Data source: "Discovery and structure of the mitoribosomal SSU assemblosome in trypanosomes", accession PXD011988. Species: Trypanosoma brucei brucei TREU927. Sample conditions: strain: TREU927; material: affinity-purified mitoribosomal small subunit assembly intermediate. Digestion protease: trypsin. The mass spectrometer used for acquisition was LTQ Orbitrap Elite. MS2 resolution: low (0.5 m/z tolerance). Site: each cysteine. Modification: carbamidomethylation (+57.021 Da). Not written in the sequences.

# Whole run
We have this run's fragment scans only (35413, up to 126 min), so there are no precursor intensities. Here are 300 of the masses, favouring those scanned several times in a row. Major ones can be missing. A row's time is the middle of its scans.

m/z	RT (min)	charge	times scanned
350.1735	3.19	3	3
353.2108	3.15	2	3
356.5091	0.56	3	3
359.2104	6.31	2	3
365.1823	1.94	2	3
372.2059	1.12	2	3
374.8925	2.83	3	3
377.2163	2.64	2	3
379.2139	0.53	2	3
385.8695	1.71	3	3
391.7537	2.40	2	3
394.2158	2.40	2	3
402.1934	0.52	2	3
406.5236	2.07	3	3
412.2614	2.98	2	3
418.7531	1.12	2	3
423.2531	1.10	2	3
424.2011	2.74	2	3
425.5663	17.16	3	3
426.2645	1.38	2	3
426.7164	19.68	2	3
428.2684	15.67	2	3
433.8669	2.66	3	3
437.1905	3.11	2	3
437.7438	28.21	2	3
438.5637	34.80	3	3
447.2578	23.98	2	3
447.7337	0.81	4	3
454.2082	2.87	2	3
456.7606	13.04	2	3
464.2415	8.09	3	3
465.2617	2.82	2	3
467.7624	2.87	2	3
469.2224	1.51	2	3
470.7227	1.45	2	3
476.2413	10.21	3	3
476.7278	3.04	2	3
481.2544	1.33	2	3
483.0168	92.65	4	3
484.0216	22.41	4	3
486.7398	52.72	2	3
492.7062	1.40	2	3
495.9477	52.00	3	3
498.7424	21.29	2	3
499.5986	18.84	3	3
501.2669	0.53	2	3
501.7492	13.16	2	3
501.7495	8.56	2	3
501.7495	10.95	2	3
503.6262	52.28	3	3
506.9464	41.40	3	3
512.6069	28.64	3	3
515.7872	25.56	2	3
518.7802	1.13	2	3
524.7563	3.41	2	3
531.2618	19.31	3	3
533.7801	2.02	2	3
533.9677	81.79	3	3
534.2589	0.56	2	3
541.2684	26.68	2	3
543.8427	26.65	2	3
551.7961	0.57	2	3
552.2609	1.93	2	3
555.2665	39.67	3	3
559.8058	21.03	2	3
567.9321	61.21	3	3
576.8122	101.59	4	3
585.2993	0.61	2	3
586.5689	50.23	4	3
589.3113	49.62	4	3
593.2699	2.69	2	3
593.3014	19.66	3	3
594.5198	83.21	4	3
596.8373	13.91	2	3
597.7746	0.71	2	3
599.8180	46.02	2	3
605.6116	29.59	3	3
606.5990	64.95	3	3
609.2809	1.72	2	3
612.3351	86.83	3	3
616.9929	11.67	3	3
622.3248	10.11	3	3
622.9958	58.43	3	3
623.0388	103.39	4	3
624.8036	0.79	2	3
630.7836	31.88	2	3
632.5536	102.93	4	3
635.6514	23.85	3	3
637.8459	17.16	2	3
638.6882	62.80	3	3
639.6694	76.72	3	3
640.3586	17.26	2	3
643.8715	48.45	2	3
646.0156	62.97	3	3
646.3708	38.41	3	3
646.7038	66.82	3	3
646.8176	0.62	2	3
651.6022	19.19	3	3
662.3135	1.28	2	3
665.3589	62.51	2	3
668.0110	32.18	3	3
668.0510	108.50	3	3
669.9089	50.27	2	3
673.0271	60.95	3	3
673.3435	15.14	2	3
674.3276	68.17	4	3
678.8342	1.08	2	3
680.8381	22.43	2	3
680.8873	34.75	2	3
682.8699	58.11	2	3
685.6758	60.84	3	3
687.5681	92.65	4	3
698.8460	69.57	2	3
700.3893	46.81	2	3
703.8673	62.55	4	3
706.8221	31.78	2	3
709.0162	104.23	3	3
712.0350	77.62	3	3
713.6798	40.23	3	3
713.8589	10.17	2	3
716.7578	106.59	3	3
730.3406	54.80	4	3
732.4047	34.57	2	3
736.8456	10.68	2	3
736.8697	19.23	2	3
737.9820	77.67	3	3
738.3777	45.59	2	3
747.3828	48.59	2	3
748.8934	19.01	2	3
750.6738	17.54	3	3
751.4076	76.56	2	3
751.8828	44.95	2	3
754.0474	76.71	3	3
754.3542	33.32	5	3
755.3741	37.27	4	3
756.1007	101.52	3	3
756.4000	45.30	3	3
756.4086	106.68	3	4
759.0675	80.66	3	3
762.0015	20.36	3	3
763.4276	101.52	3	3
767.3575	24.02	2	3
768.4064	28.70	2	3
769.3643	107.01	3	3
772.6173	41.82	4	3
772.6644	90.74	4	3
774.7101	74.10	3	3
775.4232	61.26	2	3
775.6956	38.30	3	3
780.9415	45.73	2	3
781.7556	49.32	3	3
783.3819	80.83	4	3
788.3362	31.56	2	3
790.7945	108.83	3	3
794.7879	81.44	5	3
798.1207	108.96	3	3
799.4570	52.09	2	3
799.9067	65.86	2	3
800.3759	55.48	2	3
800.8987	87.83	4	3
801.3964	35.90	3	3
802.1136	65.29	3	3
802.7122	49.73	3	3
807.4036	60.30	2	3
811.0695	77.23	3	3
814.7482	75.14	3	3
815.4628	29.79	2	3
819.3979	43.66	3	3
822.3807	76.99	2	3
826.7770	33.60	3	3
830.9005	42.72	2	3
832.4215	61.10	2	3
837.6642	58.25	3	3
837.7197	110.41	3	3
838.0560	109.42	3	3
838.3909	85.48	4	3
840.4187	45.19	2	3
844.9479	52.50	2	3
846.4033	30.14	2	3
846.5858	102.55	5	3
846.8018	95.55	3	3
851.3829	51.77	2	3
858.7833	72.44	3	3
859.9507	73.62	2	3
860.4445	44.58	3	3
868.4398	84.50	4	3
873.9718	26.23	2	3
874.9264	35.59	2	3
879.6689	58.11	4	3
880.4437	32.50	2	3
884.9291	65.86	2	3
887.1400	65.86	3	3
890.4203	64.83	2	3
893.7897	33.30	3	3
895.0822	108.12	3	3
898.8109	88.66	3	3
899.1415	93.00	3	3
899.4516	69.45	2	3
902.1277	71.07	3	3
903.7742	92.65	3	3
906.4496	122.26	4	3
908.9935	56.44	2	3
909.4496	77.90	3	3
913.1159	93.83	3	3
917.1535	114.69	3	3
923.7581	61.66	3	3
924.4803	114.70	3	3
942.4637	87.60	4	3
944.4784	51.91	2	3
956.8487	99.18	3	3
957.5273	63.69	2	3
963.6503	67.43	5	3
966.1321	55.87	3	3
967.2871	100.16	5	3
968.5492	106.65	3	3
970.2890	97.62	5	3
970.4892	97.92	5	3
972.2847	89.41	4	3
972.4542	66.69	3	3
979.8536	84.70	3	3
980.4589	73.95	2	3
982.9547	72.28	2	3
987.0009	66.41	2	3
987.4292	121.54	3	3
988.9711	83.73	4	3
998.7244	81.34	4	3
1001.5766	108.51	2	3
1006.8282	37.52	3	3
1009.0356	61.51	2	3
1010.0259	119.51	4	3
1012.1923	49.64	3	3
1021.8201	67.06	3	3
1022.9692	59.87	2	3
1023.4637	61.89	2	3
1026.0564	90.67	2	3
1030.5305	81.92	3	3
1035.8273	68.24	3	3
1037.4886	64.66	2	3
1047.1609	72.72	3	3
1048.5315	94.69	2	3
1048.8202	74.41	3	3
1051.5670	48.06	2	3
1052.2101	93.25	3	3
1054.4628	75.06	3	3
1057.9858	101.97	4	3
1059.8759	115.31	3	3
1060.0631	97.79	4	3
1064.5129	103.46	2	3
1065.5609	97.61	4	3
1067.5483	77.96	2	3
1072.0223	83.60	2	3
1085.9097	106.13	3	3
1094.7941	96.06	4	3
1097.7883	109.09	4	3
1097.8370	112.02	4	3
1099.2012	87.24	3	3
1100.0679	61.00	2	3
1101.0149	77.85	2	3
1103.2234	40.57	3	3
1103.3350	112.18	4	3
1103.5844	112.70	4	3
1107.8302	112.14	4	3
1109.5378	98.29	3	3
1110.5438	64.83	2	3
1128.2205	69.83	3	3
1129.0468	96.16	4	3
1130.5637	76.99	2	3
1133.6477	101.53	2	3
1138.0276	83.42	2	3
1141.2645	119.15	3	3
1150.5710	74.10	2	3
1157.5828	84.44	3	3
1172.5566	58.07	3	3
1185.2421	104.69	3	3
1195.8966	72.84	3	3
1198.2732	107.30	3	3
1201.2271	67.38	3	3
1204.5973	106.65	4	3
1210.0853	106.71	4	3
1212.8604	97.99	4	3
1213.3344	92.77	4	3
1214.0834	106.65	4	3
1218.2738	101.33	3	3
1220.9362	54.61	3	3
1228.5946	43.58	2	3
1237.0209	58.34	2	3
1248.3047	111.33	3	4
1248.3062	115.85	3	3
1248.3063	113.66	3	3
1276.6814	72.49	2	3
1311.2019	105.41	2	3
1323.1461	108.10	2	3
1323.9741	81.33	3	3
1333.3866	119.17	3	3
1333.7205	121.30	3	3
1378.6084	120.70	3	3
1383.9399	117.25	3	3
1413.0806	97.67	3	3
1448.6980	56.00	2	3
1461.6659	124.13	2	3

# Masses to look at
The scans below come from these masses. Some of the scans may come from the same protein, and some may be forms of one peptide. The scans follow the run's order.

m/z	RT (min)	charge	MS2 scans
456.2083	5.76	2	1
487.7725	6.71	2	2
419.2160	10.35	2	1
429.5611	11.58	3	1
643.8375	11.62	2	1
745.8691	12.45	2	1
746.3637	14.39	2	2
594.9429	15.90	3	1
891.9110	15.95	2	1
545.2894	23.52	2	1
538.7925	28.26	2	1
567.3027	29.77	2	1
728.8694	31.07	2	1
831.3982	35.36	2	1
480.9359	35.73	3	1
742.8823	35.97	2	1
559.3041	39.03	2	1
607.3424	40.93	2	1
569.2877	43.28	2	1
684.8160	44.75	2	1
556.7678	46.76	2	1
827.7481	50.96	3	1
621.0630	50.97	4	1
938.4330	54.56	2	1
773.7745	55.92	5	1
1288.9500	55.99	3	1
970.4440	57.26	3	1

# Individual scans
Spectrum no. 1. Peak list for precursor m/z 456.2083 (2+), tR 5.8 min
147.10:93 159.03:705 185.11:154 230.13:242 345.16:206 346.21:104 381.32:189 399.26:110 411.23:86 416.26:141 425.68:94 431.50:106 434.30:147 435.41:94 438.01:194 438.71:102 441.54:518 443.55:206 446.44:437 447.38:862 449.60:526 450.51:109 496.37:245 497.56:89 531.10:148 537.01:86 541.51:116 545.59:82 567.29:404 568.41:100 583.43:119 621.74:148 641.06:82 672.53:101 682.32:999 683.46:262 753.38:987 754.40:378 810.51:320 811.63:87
Peak identities: y1 (147.10), b2 (159.03), b3 (230.13), b4 (345.16), y3 (381.32), b5 (416.26), p-H2O^2 (447.38), y4 (496.37), y4 iso1 (497.56), b6 (531.10), y5 (567.29), y5 iso1 (568.41), y6 (682.32), y6 iso1 (683.46), y7 (753.38), y7 iso1 (754.40), y8 (810.51), y8 iso1 (811.63)
Proposed peptide: TGADADSFK (0.99)
From: Uncharacterized protein (Tb08.5H5.160, Q57UK9)

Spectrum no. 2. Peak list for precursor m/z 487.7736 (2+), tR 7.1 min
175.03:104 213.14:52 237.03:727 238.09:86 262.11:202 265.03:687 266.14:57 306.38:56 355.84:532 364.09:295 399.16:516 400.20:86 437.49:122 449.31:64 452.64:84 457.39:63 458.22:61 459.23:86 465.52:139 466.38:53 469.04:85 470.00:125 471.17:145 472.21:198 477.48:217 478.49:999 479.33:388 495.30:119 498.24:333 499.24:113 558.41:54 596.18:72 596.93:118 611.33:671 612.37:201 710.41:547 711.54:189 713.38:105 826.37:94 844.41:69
Peak identities: y1 (175.03), a2 (237.03), y2 (262.11), b2 (265.03), y5^2 (306.38), y6^2 (355.84), b3 (364.09), y3 (399.16), y3 iso1 (400.20), y7^2 (437.49), a4 (449.31), b4-H2O (459.23), p-H2O^2 (478.49), y4 (498.24), y4 iso1 (499.24), b5-H2O (558.41), y5 (611.33), y5 iso1 (612.37), y6 (710.41), y6 iso1 (711.54), b6 (713.38)
Proposed peptide: TYVLVHSR (0.99)
From: Uncharacterized protein (Tb08.5H5.160, Q57UK9)

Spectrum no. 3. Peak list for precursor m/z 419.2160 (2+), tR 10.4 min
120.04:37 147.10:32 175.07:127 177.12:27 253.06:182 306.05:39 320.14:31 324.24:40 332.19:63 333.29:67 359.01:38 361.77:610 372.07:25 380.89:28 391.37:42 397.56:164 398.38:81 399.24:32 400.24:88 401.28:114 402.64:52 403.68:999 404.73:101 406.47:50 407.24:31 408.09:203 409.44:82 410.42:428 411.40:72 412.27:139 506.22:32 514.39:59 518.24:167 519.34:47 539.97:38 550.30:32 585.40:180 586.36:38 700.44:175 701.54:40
Peak identities: Imm-F (120.04), y1 (147.10), b3 (320.14), y3 (332.19), y5^2 (333.29), y6^2 (361.77), p-H2O^2 (410.42), b4 (506.22), y4 (518.24), y4 iso1 (519.34)
Proposed peptide: DGFWGKK (0.85)
From: Uncharacterized protein (Tb08.5H5.160, Q57UK9)

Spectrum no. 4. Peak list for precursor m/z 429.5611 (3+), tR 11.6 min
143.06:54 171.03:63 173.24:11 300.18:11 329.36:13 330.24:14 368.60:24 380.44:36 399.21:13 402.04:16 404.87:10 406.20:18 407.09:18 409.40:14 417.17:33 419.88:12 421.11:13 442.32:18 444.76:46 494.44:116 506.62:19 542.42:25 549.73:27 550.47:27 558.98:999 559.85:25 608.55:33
Peak identities: a2 (143.06), b2 (171.03), y6^2 (380.44), y7^2 (444.76), y8^2 (494.44), y9-H2O^2 (549.73), y9^2 (558.98), y10^2 (608.55)
Proposed peptide: AVEVEGEEIRR (0.99)
From: Uncharacterized protein (Tb08.5H5.160, Q57UK9)

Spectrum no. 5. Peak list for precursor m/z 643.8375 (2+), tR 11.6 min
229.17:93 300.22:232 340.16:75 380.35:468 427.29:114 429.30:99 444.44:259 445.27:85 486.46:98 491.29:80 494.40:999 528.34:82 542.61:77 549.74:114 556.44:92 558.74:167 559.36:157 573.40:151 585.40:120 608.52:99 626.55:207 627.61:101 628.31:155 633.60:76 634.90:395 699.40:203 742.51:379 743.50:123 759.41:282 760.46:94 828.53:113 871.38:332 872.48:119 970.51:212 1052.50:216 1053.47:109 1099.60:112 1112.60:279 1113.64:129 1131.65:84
Same neutral mass as scan 4, in a different charge state and at about the same time. Recurring here: that scan's y6^2, y8^2, y9^2 and y10^2.
Peak identities: b3 (300.22), y6^2 (380.35), y3-NH3 (427.29), y3 (444.44), y3 iso1 (445.27), y8^2 (494.40), b5 (528.34), y4-NH3 (556.44), y9^2 (558.74), y4 (573.40), b6 (585.40), y10^2 (608.52), p-H2O^2 (634.90), y6 (759.41), y6 iso1 (760.46), y8-NH3 (970.51), y9-NH3 (1099.60), b10 (1112.60), b10 iso1 (1113.64)
Proposed peptide: AVEVEGEEIRR (0.99)
From: Uncharacterized protein (Tb08.5H5.160, Q57UK9)

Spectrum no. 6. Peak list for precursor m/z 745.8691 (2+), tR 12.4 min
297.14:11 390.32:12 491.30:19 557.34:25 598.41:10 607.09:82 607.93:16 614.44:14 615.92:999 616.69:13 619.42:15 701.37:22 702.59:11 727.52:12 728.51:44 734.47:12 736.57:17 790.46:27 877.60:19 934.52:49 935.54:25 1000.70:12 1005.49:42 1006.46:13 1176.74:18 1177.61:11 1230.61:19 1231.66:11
Peak identities: y3 (390.32), y4 (491.30), b5 (557.34), y13-H2O^2 (607.09), b6 (614.44), y13^2 (615.92), y6 (619.42), b7 (701.37), y8 (790.46), y10 (934.52), y10 iso1 (935.54), y11 (1005.49), y11 iso1 (1006.46)
Proposed peptide: FLPQAGSGNGATSQR (0.99)
From: Uncharacterized protein (Tb08.5H5.160, Q57UK9)

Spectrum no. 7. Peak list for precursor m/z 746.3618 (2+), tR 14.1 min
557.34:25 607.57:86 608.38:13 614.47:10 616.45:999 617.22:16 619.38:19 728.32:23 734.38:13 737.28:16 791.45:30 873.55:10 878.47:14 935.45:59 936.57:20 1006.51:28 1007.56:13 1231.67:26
Peak identities: b5 (557.34), y13-H2O^2 (607.57), y13^2 (616.45), y6 (619.38), y8 (791.45), b9 (873.55), y10 (935.45), y10 iso1 (936.57), y11 (1006.51), y11 iso1 (1007.56), y13 (1231.67)
Proposed peptide: FLPQAGSGN[Deamidated]GATSQR (0.98)
From: Uncharacterized protein (Tb08.5H5.160, Q57UK9)

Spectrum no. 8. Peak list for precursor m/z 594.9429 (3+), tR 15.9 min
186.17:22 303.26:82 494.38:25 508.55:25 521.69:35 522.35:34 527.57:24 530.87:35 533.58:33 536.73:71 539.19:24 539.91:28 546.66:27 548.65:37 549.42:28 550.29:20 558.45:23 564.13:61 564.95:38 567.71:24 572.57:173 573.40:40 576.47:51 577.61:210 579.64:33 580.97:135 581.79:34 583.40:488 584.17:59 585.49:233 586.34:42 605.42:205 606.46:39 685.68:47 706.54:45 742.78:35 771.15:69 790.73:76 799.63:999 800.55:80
Peak identities: b2 (186.17), y5^2 (303.26), b6 (577.61), b11-H2O^2 (580.97), y5 (605.42), y5 iso1 (606.46), y11^2 (685.68), y6 (706.54), y13^2 (771.15), y14^2 (799.63)
Proposed peptide: GQGGNYDRNDTPFVSR (0.99)
From: Uncharacterized protein (Tb08.5H5.160, Q57UK9)

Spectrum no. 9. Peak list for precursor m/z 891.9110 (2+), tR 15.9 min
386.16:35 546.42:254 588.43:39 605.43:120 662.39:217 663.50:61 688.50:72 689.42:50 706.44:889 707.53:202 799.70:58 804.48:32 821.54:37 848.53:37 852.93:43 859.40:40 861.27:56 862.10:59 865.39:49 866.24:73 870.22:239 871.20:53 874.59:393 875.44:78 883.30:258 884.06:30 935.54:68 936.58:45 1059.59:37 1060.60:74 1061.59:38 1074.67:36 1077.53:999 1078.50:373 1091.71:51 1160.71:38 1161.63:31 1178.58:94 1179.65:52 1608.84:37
The same neutral mass as scan 8, in a different charge state and at about the same time. The peaks in common include scan 8's y5, y6 and y14^2.
Peak identities: a5 (386.16), y9^2 (546.42), y5-NH3 (588.43), y5 (605.43), y6-H2O (688.50), y6 (706.44), y6 iso1 (707.53), y14^2 (799.70), y7-NH3 (804.48), y7 (821.54), b8 (848.53), p-H2O^2 (883.30), y8 (935.54), y8 iso1 (936.58), b10-H2O (1059.59), b10-NH3 (1060.60), b10-NH3 iso1 (1061.59), y9-NH3 (1074.67), b10 (1077.53), b10 iso1 (1078.50), y9 (1091.71), b11 (1178.58), b11 iso1 (1179.65), b15 (1608.84)
Proposed peptide: GQGGNYDRNDTPFVSR (0.90)
From: Uncharacterized protein (Tb08.5H5.160, Q57UK9)

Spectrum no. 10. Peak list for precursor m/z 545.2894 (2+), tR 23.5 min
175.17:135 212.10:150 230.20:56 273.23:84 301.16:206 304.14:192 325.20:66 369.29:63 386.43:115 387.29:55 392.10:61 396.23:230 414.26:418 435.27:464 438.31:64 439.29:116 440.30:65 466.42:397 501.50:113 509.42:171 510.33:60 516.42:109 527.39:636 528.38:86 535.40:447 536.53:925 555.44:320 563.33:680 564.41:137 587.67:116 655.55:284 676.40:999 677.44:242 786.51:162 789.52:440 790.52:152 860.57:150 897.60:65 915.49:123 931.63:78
Peak identities: y1 (175.17), b3-H2O (212.10), b3 (230.20), a4 (273.23), b4 (301.16), y2 (304.14), b5-H2O (396.23), b5 (414.26), y3 (435.27), y8^2 (466.42), b6-H2O (509.42), b6-H2O iso1 (510.33), b6 (527.39), b6 iso1 (528.38), p-H2O^2 (536.53), y4 (563.33), y4 iso1 (564.41), b7 (655.55), y5 (676.40), y5 iso1 (677.44), b8 (786.51), y6 (789.52), y6 iso1 (790.52), y7 (860.57), b9-H2O (897.60), b9 (915.49), y8 (931.63)
Proposed peptide: ASAALLQMER (0.99)
From: Uncharacterized protein (Tb08.5H5.160, Q57UK9)

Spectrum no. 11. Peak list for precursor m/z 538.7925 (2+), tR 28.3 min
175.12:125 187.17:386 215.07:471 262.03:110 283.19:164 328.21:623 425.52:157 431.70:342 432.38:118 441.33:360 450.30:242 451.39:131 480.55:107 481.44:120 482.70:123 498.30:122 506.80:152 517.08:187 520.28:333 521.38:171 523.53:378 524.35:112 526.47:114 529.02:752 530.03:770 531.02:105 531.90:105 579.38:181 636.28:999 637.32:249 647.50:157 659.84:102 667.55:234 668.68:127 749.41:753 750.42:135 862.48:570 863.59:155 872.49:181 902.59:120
Peak identities: y1 (175.12), a2 (187.17), b2 (215.07), y2 (262.03), b3 (328.21), y8^2 (431.70), b4 (441.33), y4 (450.30), b5 (498.30), p-H2O^2 (530.03), y5 (579.38), y6 (636.28), y6 iso1 (637.32), y7 (749.41), y7 iso1 (750.42), y8 (862.48), y8 iso1 (863.59), b9 (902.59)
Proposed peptide: TLILGEGMSR (0.99)
From: 3-hydroxy-3-methylglutaryl coenzyme A reductase (Tb06.26G9.610, Q587C0)

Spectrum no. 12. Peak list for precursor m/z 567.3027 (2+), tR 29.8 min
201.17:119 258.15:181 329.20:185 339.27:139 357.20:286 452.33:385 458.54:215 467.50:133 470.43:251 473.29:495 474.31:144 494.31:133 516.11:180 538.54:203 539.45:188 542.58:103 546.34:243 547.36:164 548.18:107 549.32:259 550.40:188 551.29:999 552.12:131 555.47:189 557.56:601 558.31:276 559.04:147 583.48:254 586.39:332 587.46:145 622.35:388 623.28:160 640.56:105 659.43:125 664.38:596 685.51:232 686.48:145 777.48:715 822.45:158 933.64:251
Peak identities: b2 (201.17), b3 (258.15), a4 (329.20), b4-H2O (339.27), b4 (357.20), b5-H2O (452.33), y9^2 (467.50), b5 (470.43), y4 (494.31), y5 (551.29), y5 iso1 (552.12), a6 (555.47), p-H2O^2 (558.31), b6 (583.48), b7 (640.56), y6 (664.38), y7 (777.48), y9 (933.64)
Proposed peptide: SLGVILGDGM[Oxidation]R (0.99)
From: Uncharacterized protein (Tb08.5H5.160, Q57UK9)

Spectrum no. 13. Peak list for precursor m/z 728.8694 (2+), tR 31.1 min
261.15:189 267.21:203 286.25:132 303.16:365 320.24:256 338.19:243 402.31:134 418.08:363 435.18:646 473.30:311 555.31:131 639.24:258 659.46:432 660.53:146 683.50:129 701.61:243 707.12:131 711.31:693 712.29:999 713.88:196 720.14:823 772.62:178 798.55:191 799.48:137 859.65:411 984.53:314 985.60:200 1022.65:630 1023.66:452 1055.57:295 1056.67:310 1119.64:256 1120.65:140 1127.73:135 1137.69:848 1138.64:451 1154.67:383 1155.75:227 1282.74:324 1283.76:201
Peak identities: y2-NH3 (286.25), y2 (303.16), b2 (320.24), y3 (402.31), b3 (435.18), y4 (473.30), y5 (659.46), y5 iso1 (660.53), p-H2O^2 (720.14), y6 (772.62), b6 (798.55), y7 (859.65), b7 (984.53), b7 iso1 (985.60), y8 (1022.65), y8 iso1 (1023.66), b8 (1055.57), y9-H2O (1119.64), y9 (1137.69), y9 iso1 (1138.64), b9 (1154.67), b9 iso1 (1155.75), b10 (1282.74), b10 iso1 (1283.76)
Proposed peptide: YRDYSLWAVQR (0.99)
From: Uncharacterized protein (Tb08.5H5.160, Q57UK9)

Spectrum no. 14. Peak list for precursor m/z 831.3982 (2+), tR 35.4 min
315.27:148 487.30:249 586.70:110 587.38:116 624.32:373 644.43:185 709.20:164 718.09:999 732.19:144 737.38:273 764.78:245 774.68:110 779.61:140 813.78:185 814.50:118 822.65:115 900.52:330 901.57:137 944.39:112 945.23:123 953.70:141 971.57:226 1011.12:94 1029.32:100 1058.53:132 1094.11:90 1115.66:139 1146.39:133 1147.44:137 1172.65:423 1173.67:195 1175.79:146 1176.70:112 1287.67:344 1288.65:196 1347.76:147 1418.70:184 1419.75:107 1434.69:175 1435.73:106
Peak identities: y3 (315.27), y5 (487.30), y6 (624.32), y13^2 (644.43), y14^2 (718.09), y7 (737.38), y15^2 (774.68), p-H2O^2 (822.65), y8 (900.52), y8 iso1 (901.57), y9 (971.57), y10 (1058.53), y11 (1115.66), y12 (1172.65), y12 iso1 (1173.67), y13 (1287.67), y13 iso1 (1288.65), b13 (1347.76), b14 (1418.70), b14 iso1 (1419.75), y14 (1434.69), y14 iso1 (1435.73)
Proposed peptide: NLFDGGSAYLHGDAPK (0.99)
From: Uncharacterized protein (Tb08.5H5.160, Q57UK9)

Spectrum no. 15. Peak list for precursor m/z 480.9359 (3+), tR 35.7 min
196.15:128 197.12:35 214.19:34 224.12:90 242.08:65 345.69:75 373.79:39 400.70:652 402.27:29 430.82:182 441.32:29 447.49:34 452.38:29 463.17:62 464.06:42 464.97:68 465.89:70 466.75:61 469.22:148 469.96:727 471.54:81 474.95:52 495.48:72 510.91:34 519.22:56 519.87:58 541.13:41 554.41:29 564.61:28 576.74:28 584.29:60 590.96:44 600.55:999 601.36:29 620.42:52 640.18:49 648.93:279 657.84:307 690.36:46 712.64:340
Peak identities: none
Proposed peptide: no reliable match

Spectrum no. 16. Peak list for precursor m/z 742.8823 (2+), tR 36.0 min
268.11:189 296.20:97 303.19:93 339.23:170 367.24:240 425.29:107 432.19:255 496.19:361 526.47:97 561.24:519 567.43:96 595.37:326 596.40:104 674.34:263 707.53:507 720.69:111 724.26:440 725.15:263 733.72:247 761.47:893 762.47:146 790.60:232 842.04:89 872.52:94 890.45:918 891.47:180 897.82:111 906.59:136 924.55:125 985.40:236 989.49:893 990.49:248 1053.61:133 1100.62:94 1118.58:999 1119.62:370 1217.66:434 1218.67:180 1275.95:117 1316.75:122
Peak identities: b3 (268.11), y3 (303.19), a4 (339.23), b4 (367.24), y4 (432.19), b5 (496.19), y5 (561.24), a6 (567.43), b6 (595.37), b6 iso1 (596.40), y6 (674.34), y13^2 (707.53), b7 (724.26), b7 iso1 (725.15), p-H2O^2 (733.72), y7 (761.47), y7 iso1 (762.47), y8 (890.45), y8 iso1 (891.47), b9-H2O (906.59), b9 (924.55), y9 (989.49), y9 iso1 (990.49), b10 (1053.61), y10-H2O (1100.62), y10 (1118.58), y10 iso1 (1119.62), y11 (1217.66), y11 iso1 (1218.67), y12 (1316.75)
Proposed peptide: APVVEVESLEEAGR (0.99)
From: 3-hydroxy-3-methylglutaryl coenzyme A reductase (Tb06.26G9.610, Q587C0)

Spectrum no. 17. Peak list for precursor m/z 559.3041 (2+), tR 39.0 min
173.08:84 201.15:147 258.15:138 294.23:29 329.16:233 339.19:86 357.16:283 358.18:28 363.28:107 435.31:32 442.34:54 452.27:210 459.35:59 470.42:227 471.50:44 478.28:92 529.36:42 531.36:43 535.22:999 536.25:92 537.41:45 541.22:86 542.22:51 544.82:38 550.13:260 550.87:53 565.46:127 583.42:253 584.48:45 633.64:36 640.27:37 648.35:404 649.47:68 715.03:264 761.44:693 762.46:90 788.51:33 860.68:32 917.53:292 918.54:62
Against scan 12, the neutral mass is about 16.00 Da lighter. Recurring here: that scan's b2, b3, b4, b5 and b6. Moved by the same mass: that scan's y4 to 478.28, y5 to 535.22, y6 to 648.35, y7 to 761.44, y9 to 917.53.
Peak identities: a2 (173.08), b2 (201.15), b3 (258.15), a4 (329.16), b4-H2O (339.19), b4 (357.16), b4 iso1 (358.18), y3 (363.28), a5 (442.34), b5-H2O (452.27), y9^2 (459.35), b5 (470.42), b5 iso1 (471.50), y4 (478.28), y5 (535.22), y5 iso1 (536.25), p-H2O^2 (550.13), b6-H2O (565.46), b6 (583.42), b6 iso1 (584.48), y6 (648.35), y6 iso1 (649.47), y7 (761.44), y7 iso1 (762.46), y9 (917.53), y9 iso1 (918.54)
Proposed peptide: SLGVILGDGMR (0.99)
From: Uncharacterized protein (Tb08.5H5.160, Q57UK9)

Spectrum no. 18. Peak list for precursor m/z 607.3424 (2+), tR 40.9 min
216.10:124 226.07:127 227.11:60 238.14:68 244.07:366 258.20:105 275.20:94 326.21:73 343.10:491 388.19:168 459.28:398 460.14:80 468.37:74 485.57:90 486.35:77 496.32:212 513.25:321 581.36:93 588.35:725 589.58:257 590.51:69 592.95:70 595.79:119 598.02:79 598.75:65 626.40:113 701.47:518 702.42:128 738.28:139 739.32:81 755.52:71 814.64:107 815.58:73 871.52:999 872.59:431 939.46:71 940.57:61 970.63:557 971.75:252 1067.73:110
Peak identities: a2 (216.10), b2-H2O (226.07), b2 (244.07), y2-NH3 (258.20), y2 (275.20), b3-NH3 (326.21), b3 (343.10), y3 (388.19), y4 (459.28), y4 iso1 (460.14), b5-NH3 (496.32), b5 (513.25), y5 (588.35), b6 (626.40), y6 (701.47), y6 iso1 (702.42), b7-NH3 (738.28), b7-NH3 iso1 (739.32), b7 (755.52), y7 (814.64), y8 (871.52), y8 iso1 (872.59), b9 (939.46), y9 (970.63), y9 iso1 (971.75), b10 (1067.73)
Proposed peptide: NEVGLLEAIQK (0.99)
From: Uncharacterized protein (Tb08.5H5.160, Q57UK9)

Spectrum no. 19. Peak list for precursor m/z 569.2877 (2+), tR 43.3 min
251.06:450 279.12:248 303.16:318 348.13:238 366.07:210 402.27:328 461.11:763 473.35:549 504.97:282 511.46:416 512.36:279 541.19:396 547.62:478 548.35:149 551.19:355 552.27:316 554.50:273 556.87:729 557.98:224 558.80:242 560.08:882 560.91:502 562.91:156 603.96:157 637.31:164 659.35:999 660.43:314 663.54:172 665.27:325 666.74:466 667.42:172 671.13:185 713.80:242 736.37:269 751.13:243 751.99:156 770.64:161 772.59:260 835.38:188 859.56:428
Relative to scan 13, the neutral mass is about 319.16 Da lighter. Shared peaks include scan 13's y2, y3, y4, y5, y6 and y7. Moved by the same mass: that scan's b7 to 665.27 (b5 here), b8 to 736.37 (b6 here), b9 to 835.38 (b7 here).
Peak identities: a2 (251.06), b2 (279.12), y2 (303.16), b3-H2O (348.13), b3 (366.07), y3 (402.27), y4 (473.35), p-H2O^2 (560.08), a5 (637.31), y5 (659.35), y5 iso1 (660.43), b5 (665.27), b6 (736.37), y6 (772.59), b7 (835.38), y7 (859.56)
Proposed peptide: DYSLWAVQR (0.99)
From: Uncharacterized protein (Tb08.5H5.160, Q57UK9)

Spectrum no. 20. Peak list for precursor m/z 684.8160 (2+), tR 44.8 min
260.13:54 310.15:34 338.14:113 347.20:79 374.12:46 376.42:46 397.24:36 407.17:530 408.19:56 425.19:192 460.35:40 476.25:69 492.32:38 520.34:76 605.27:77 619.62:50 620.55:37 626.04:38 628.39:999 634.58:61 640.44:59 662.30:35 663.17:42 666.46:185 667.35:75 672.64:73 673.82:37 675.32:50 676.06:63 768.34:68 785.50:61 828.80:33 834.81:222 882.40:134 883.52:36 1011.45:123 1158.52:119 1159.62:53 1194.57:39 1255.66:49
Peak identities: y3 (476.25), y4 (605.27), y9^2 (628.39), y5 (768.34), y6 (882.40), y6 iso1 (883.52), y7 (1011.45), y8 (1158.52), y8 iso1 (1159.62), b9 (1194.57), y9 (1255.66)
Proposed peptide: IPFENYEWDR (0.99)
From: 3-hydroxy-3-methylglutaryl coenzyme A reductase (Tb06.26G9.610, Q587C0)

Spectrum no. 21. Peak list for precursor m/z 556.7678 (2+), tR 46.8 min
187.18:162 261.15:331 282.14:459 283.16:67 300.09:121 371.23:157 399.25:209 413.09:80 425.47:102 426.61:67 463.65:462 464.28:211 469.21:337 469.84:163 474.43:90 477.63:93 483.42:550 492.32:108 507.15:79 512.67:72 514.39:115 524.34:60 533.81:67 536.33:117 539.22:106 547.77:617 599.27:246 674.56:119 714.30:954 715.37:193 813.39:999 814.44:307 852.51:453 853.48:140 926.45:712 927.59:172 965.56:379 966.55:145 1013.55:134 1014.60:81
Peak identities: b2 (187.18), b3-H2O (282.14), b3 (300.09), y7^2 (463.65), p-H2O^2 (547.77), y6 (813.39), y6 iso1 (814.44), y7 (926.45), y7 iso1 (927.59)
Proposed peptide: DAIYKMEDK (0.55)
From: SUI1 domain-containing protein (Tb11.03.0700, Q387K7), if the peptide is right

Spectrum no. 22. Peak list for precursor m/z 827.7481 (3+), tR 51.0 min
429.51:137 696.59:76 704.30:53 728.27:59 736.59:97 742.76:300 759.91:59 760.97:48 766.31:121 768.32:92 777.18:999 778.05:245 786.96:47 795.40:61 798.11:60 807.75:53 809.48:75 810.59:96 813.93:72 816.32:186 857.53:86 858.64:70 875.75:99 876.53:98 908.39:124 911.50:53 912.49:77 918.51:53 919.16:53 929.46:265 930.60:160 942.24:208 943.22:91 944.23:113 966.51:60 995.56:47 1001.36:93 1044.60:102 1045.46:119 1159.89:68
Peak identities: y7^2 (429.51), y12^2 (728.27), y19^3 (742.76), y20^3 (766.31), y13^2 (777.18), y7 (857.53), y15^2 (908.39), b9-H2O (911.50), b9-NH3 (912.49), b9 (929.46), b9 iso1 (930.60), y17^2 (1001.36), y18^2 (1044.60)
Proposed peptide: ANAHSDAYVPPSIWDWRPSAIK (0.90)
From: Uncharacterized protein (Tb08.5H5.160, Q57UK9)

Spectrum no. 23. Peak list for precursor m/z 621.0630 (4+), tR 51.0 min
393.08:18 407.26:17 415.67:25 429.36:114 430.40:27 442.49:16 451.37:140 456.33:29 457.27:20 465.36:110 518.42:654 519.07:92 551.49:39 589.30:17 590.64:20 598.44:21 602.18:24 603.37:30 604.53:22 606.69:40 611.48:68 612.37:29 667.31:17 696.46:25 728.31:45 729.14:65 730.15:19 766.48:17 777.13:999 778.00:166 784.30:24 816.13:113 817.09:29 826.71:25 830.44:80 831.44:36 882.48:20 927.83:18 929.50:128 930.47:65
The same neutral mass as scan 22, in a different charge state and at about the same time. Shared peaks include scan 22's b9, y7^2, y12^2 and y13^2.
Peak identities: b8^2 (415.67), y7^2 (429.36), b9^2 (465.36), y13^3 (518.42), y12^2 (728.31), y13^2 (777.13), y14^2 (826.71), b8 (830.44), b8 iso1 (831.44), b9 (929.50), b9 iso1 (930.47)
Proposed peptide: ANAHSDAYVPPSIWDWRPSAIK (0.90)
From: Uncharacterized protein (Tb08.5H5.160, Q57UK9)

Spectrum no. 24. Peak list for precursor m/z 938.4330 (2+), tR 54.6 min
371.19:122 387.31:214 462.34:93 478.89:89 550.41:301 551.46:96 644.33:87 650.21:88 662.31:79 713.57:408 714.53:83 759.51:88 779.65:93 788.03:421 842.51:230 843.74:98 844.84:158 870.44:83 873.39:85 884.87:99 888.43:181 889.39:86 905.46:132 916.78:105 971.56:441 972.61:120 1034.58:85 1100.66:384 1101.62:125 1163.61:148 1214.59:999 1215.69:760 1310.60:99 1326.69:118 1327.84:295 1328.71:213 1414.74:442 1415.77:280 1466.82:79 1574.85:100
Peak identities: y3 (387.31), b4 (462.34), y4 (550.41), y4 iso1 (551.46), b6-H2O (644.33), b6 (662.31), y5 (713.57), y5 iso1 (714.53), b7-NH3 (759.51), y12^2 (788.03), y6 (842.51), y13^2 (844.84), y14^2 (873.39), b8-NH3 (888.43), b8-NH3 iso1 (889.39), b8 (905.46), y7 (971.56), y7 iso1 (972.61), b9 (1034.58), y8 (1100.66), y8 iso1 (1101.62), b10 (1163.61), y9 (1214.59), y9 iso1 (1215.69), y10-NH3 (1310.60), b11 (1326.69), y10 (1327.84), y10 iso1 (1328.71), y11 (1414.74), y11 iso1 (1415.77), y12 (1574.85)
Proposed peptide: MGLCSINEEEYYLVR (0.99)
From: Uncharacterized protein (Tb08.5H5.160, Q57UK9)

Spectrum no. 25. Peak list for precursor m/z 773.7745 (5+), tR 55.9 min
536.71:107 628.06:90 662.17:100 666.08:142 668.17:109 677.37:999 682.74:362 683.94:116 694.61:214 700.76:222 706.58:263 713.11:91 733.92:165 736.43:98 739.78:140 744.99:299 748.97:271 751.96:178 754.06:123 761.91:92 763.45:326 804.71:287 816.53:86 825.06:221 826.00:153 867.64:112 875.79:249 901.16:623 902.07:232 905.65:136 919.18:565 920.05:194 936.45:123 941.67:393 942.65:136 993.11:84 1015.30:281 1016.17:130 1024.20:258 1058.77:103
Peak identities: b17^3 (677.37), y13^2 (744.99), b14^2 (804.71), y14^2 (825.06), y16^2 (919.18), b16^2 (941.67), b17^2 (1015.30), b18^2 (1058.77)
Proposed peptide: TYVLVHSRPLAELQCNFSTCTGDNIDISHDVFR (0.90)
From: Uncharacterized protein (Tb08.5H5.160, Q57UK9)

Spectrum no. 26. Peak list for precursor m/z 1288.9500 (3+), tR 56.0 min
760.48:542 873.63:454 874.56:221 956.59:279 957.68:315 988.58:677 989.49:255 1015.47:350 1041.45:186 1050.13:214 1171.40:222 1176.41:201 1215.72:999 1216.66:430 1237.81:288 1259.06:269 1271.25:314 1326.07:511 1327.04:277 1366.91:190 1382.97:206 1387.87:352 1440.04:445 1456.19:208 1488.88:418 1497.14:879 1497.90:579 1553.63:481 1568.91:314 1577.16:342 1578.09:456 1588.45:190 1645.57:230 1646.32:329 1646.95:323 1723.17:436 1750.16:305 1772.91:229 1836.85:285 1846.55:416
Peak identities: y6 (760.48), y7 (873.63), y7 iso1 (874.56), b8 (956.59), y8 (988.58), y8 iso1 (989.49), b17^2 (1015.47), y10 (1215.72), y10 iso1 (1216.66), b11 (1237.81), b22-H2O^2 (1259.06), b23^2 (1326.07), b12 (1366.91), b24^2 (1382.97), y12 (1387.87), y13 (1488.88), b26^2 (1497.14), b27^2 (1553.63), y27^2 (1577.16), y28^2 (1645.57), b30^2 (1723.17), y16 (1836.85)
Proposed peptide: TYVLVHSRPLAELQCNFSTCTGDNIDISHDVFR (0.90)
From: Uncharacterized protein (Tb08.5H5.160, Q57UK9)

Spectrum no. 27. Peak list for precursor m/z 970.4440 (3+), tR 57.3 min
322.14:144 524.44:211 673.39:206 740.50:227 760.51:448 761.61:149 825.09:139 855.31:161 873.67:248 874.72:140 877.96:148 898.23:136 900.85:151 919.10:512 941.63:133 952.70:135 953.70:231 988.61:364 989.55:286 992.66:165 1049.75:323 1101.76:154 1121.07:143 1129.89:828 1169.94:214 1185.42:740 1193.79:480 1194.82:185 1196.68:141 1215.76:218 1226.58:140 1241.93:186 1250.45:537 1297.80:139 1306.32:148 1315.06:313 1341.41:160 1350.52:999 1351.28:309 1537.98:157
Against scan 26, this peptide measures about 955.52 Da lighter. The peaks in common include scan 26's y6, y7, y8 and y10.
Peak identities: b5 (524.44), y5 (673.39), y6 (760.51), y6 iso1 (761.61), y14^2 (825.09), y7 (873.67), y7 iso1 (874.72), y23^3 (900.85), y16^2 (919.10), b17-H2O^2 (952.70), y8 (988.61), y8 iso1 (989.55), y17^2 (992.66), y18^2 (1049.75), y9 (1101.76), y19^2 (1129.89), y20^2 (1193.79), y10 (1215.76), y21^2 (1250.45), y22^2 (1315.06), y23-H2O^2 (1341.41), y23^2 (1350.52)
Proposed peptide: PLAELQCNFSTCTGDNIDISHDVFR (0.99)
From: Uncharacterized protein (Tb08.5H5.160, Q57UK9)

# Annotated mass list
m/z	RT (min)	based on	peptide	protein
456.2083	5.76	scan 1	TGADADSFK	Tb08.5H5.160
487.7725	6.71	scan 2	TYVLVHSR	Tb08.5H5.160
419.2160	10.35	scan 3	DGFWGKK	Tb08.5H5.160
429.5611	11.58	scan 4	AVEVEGEEIRR	Tb08.5H5.160
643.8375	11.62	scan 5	AVEVEGEEIRR	Tb08.5H5.160
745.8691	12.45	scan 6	FLPQAGSGNGATSQR	Tb08.5H5.160
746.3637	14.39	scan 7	FLPQAGSGN[Deamidated]GATSQR	Tb08.5H5.160
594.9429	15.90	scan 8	GQGGNYDRNDTPFVSR	Tb08.5H5.160
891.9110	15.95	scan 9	GQGGNYDRNDTPFVSR	Tb08.5H5.160
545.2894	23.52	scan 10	ASAALLQMER	Tb08.5H5.160
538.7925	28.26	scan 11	TLILGEGMSR	Tb06.26G9.610
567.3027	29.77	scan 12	SLGVILGDGM[Oxidation]R	Tb08.5H5.160
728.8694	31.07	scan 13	YRDYSLWAVQR	Tb08.5H5.160
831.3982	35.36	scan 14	NLFDGGSAYLHGDAPK	Tb08.5H5.160
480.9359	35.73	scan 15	not assigned	-
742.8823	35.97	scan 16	APVVEVESLEEAGR	Tb06.26G9.610
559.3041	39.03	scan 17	SLGVILGDGMR	Tb08.5H5.160
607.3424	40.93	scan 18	NEVGLLEAIQK	Tb08.5H5.160
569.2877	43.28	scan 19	DYSLWAVQR	Tb08.5H5.160
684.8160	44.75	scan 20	IPFENYEWDR	Tb06.26G9.610
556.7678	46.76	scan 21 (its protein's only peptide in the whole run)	DAIYKMEDK (uncertain)	SUI1 domain-containing protein (Q387K7), if the peptide is right (rests on one peptide)
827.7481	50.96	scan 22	ANAHSDAYVPPSIWDWRPSAIK	Tb08.5H5.160
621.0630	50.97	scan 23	ANAHSDAYVPPSIWDWRPSAIK	Tb08.5H5.160
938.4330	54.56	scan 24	MGLCSINEEEYYLVR	Tb08.5H5.160
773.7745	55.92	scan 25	TYVLVHSRPLAELQCNFSTCTGDNIDISHDVFR	Tb08.5H5.160
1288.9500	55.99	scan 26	TYVLVHSRPLAELQCNFSTCTGDNIDISHDVFR	Tb08.5H5.160
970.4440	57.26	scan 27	PLAELQCNFSTCTGDNIDISHDVFR	Tb08.5H5.160

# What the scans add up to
- Scans 1, 2, 3, 4, 5, 6, 7, 8, 9, 10, 12, 13, 14, 17, 18, 19, 22, 23, 24, 25, 26 and 27: 16 peptides of Uncharacterized protein (Tb08.5H5.160, Q57UK9). These scans cover residues 92-102, 109-141, 145-170, 173-181, 208-233, 241-247, 307-328, 341-362, 400-414 and 421-436 of its 458 residues.
- Scans 11, 16 and 20: 3 peptides of 3-hydroxy-3-methylglutaryl coenzyme A reductase (Tb06.26G9.610, Q587C0). These scans cover residues 78-87 and 147-170 of its 434 residues.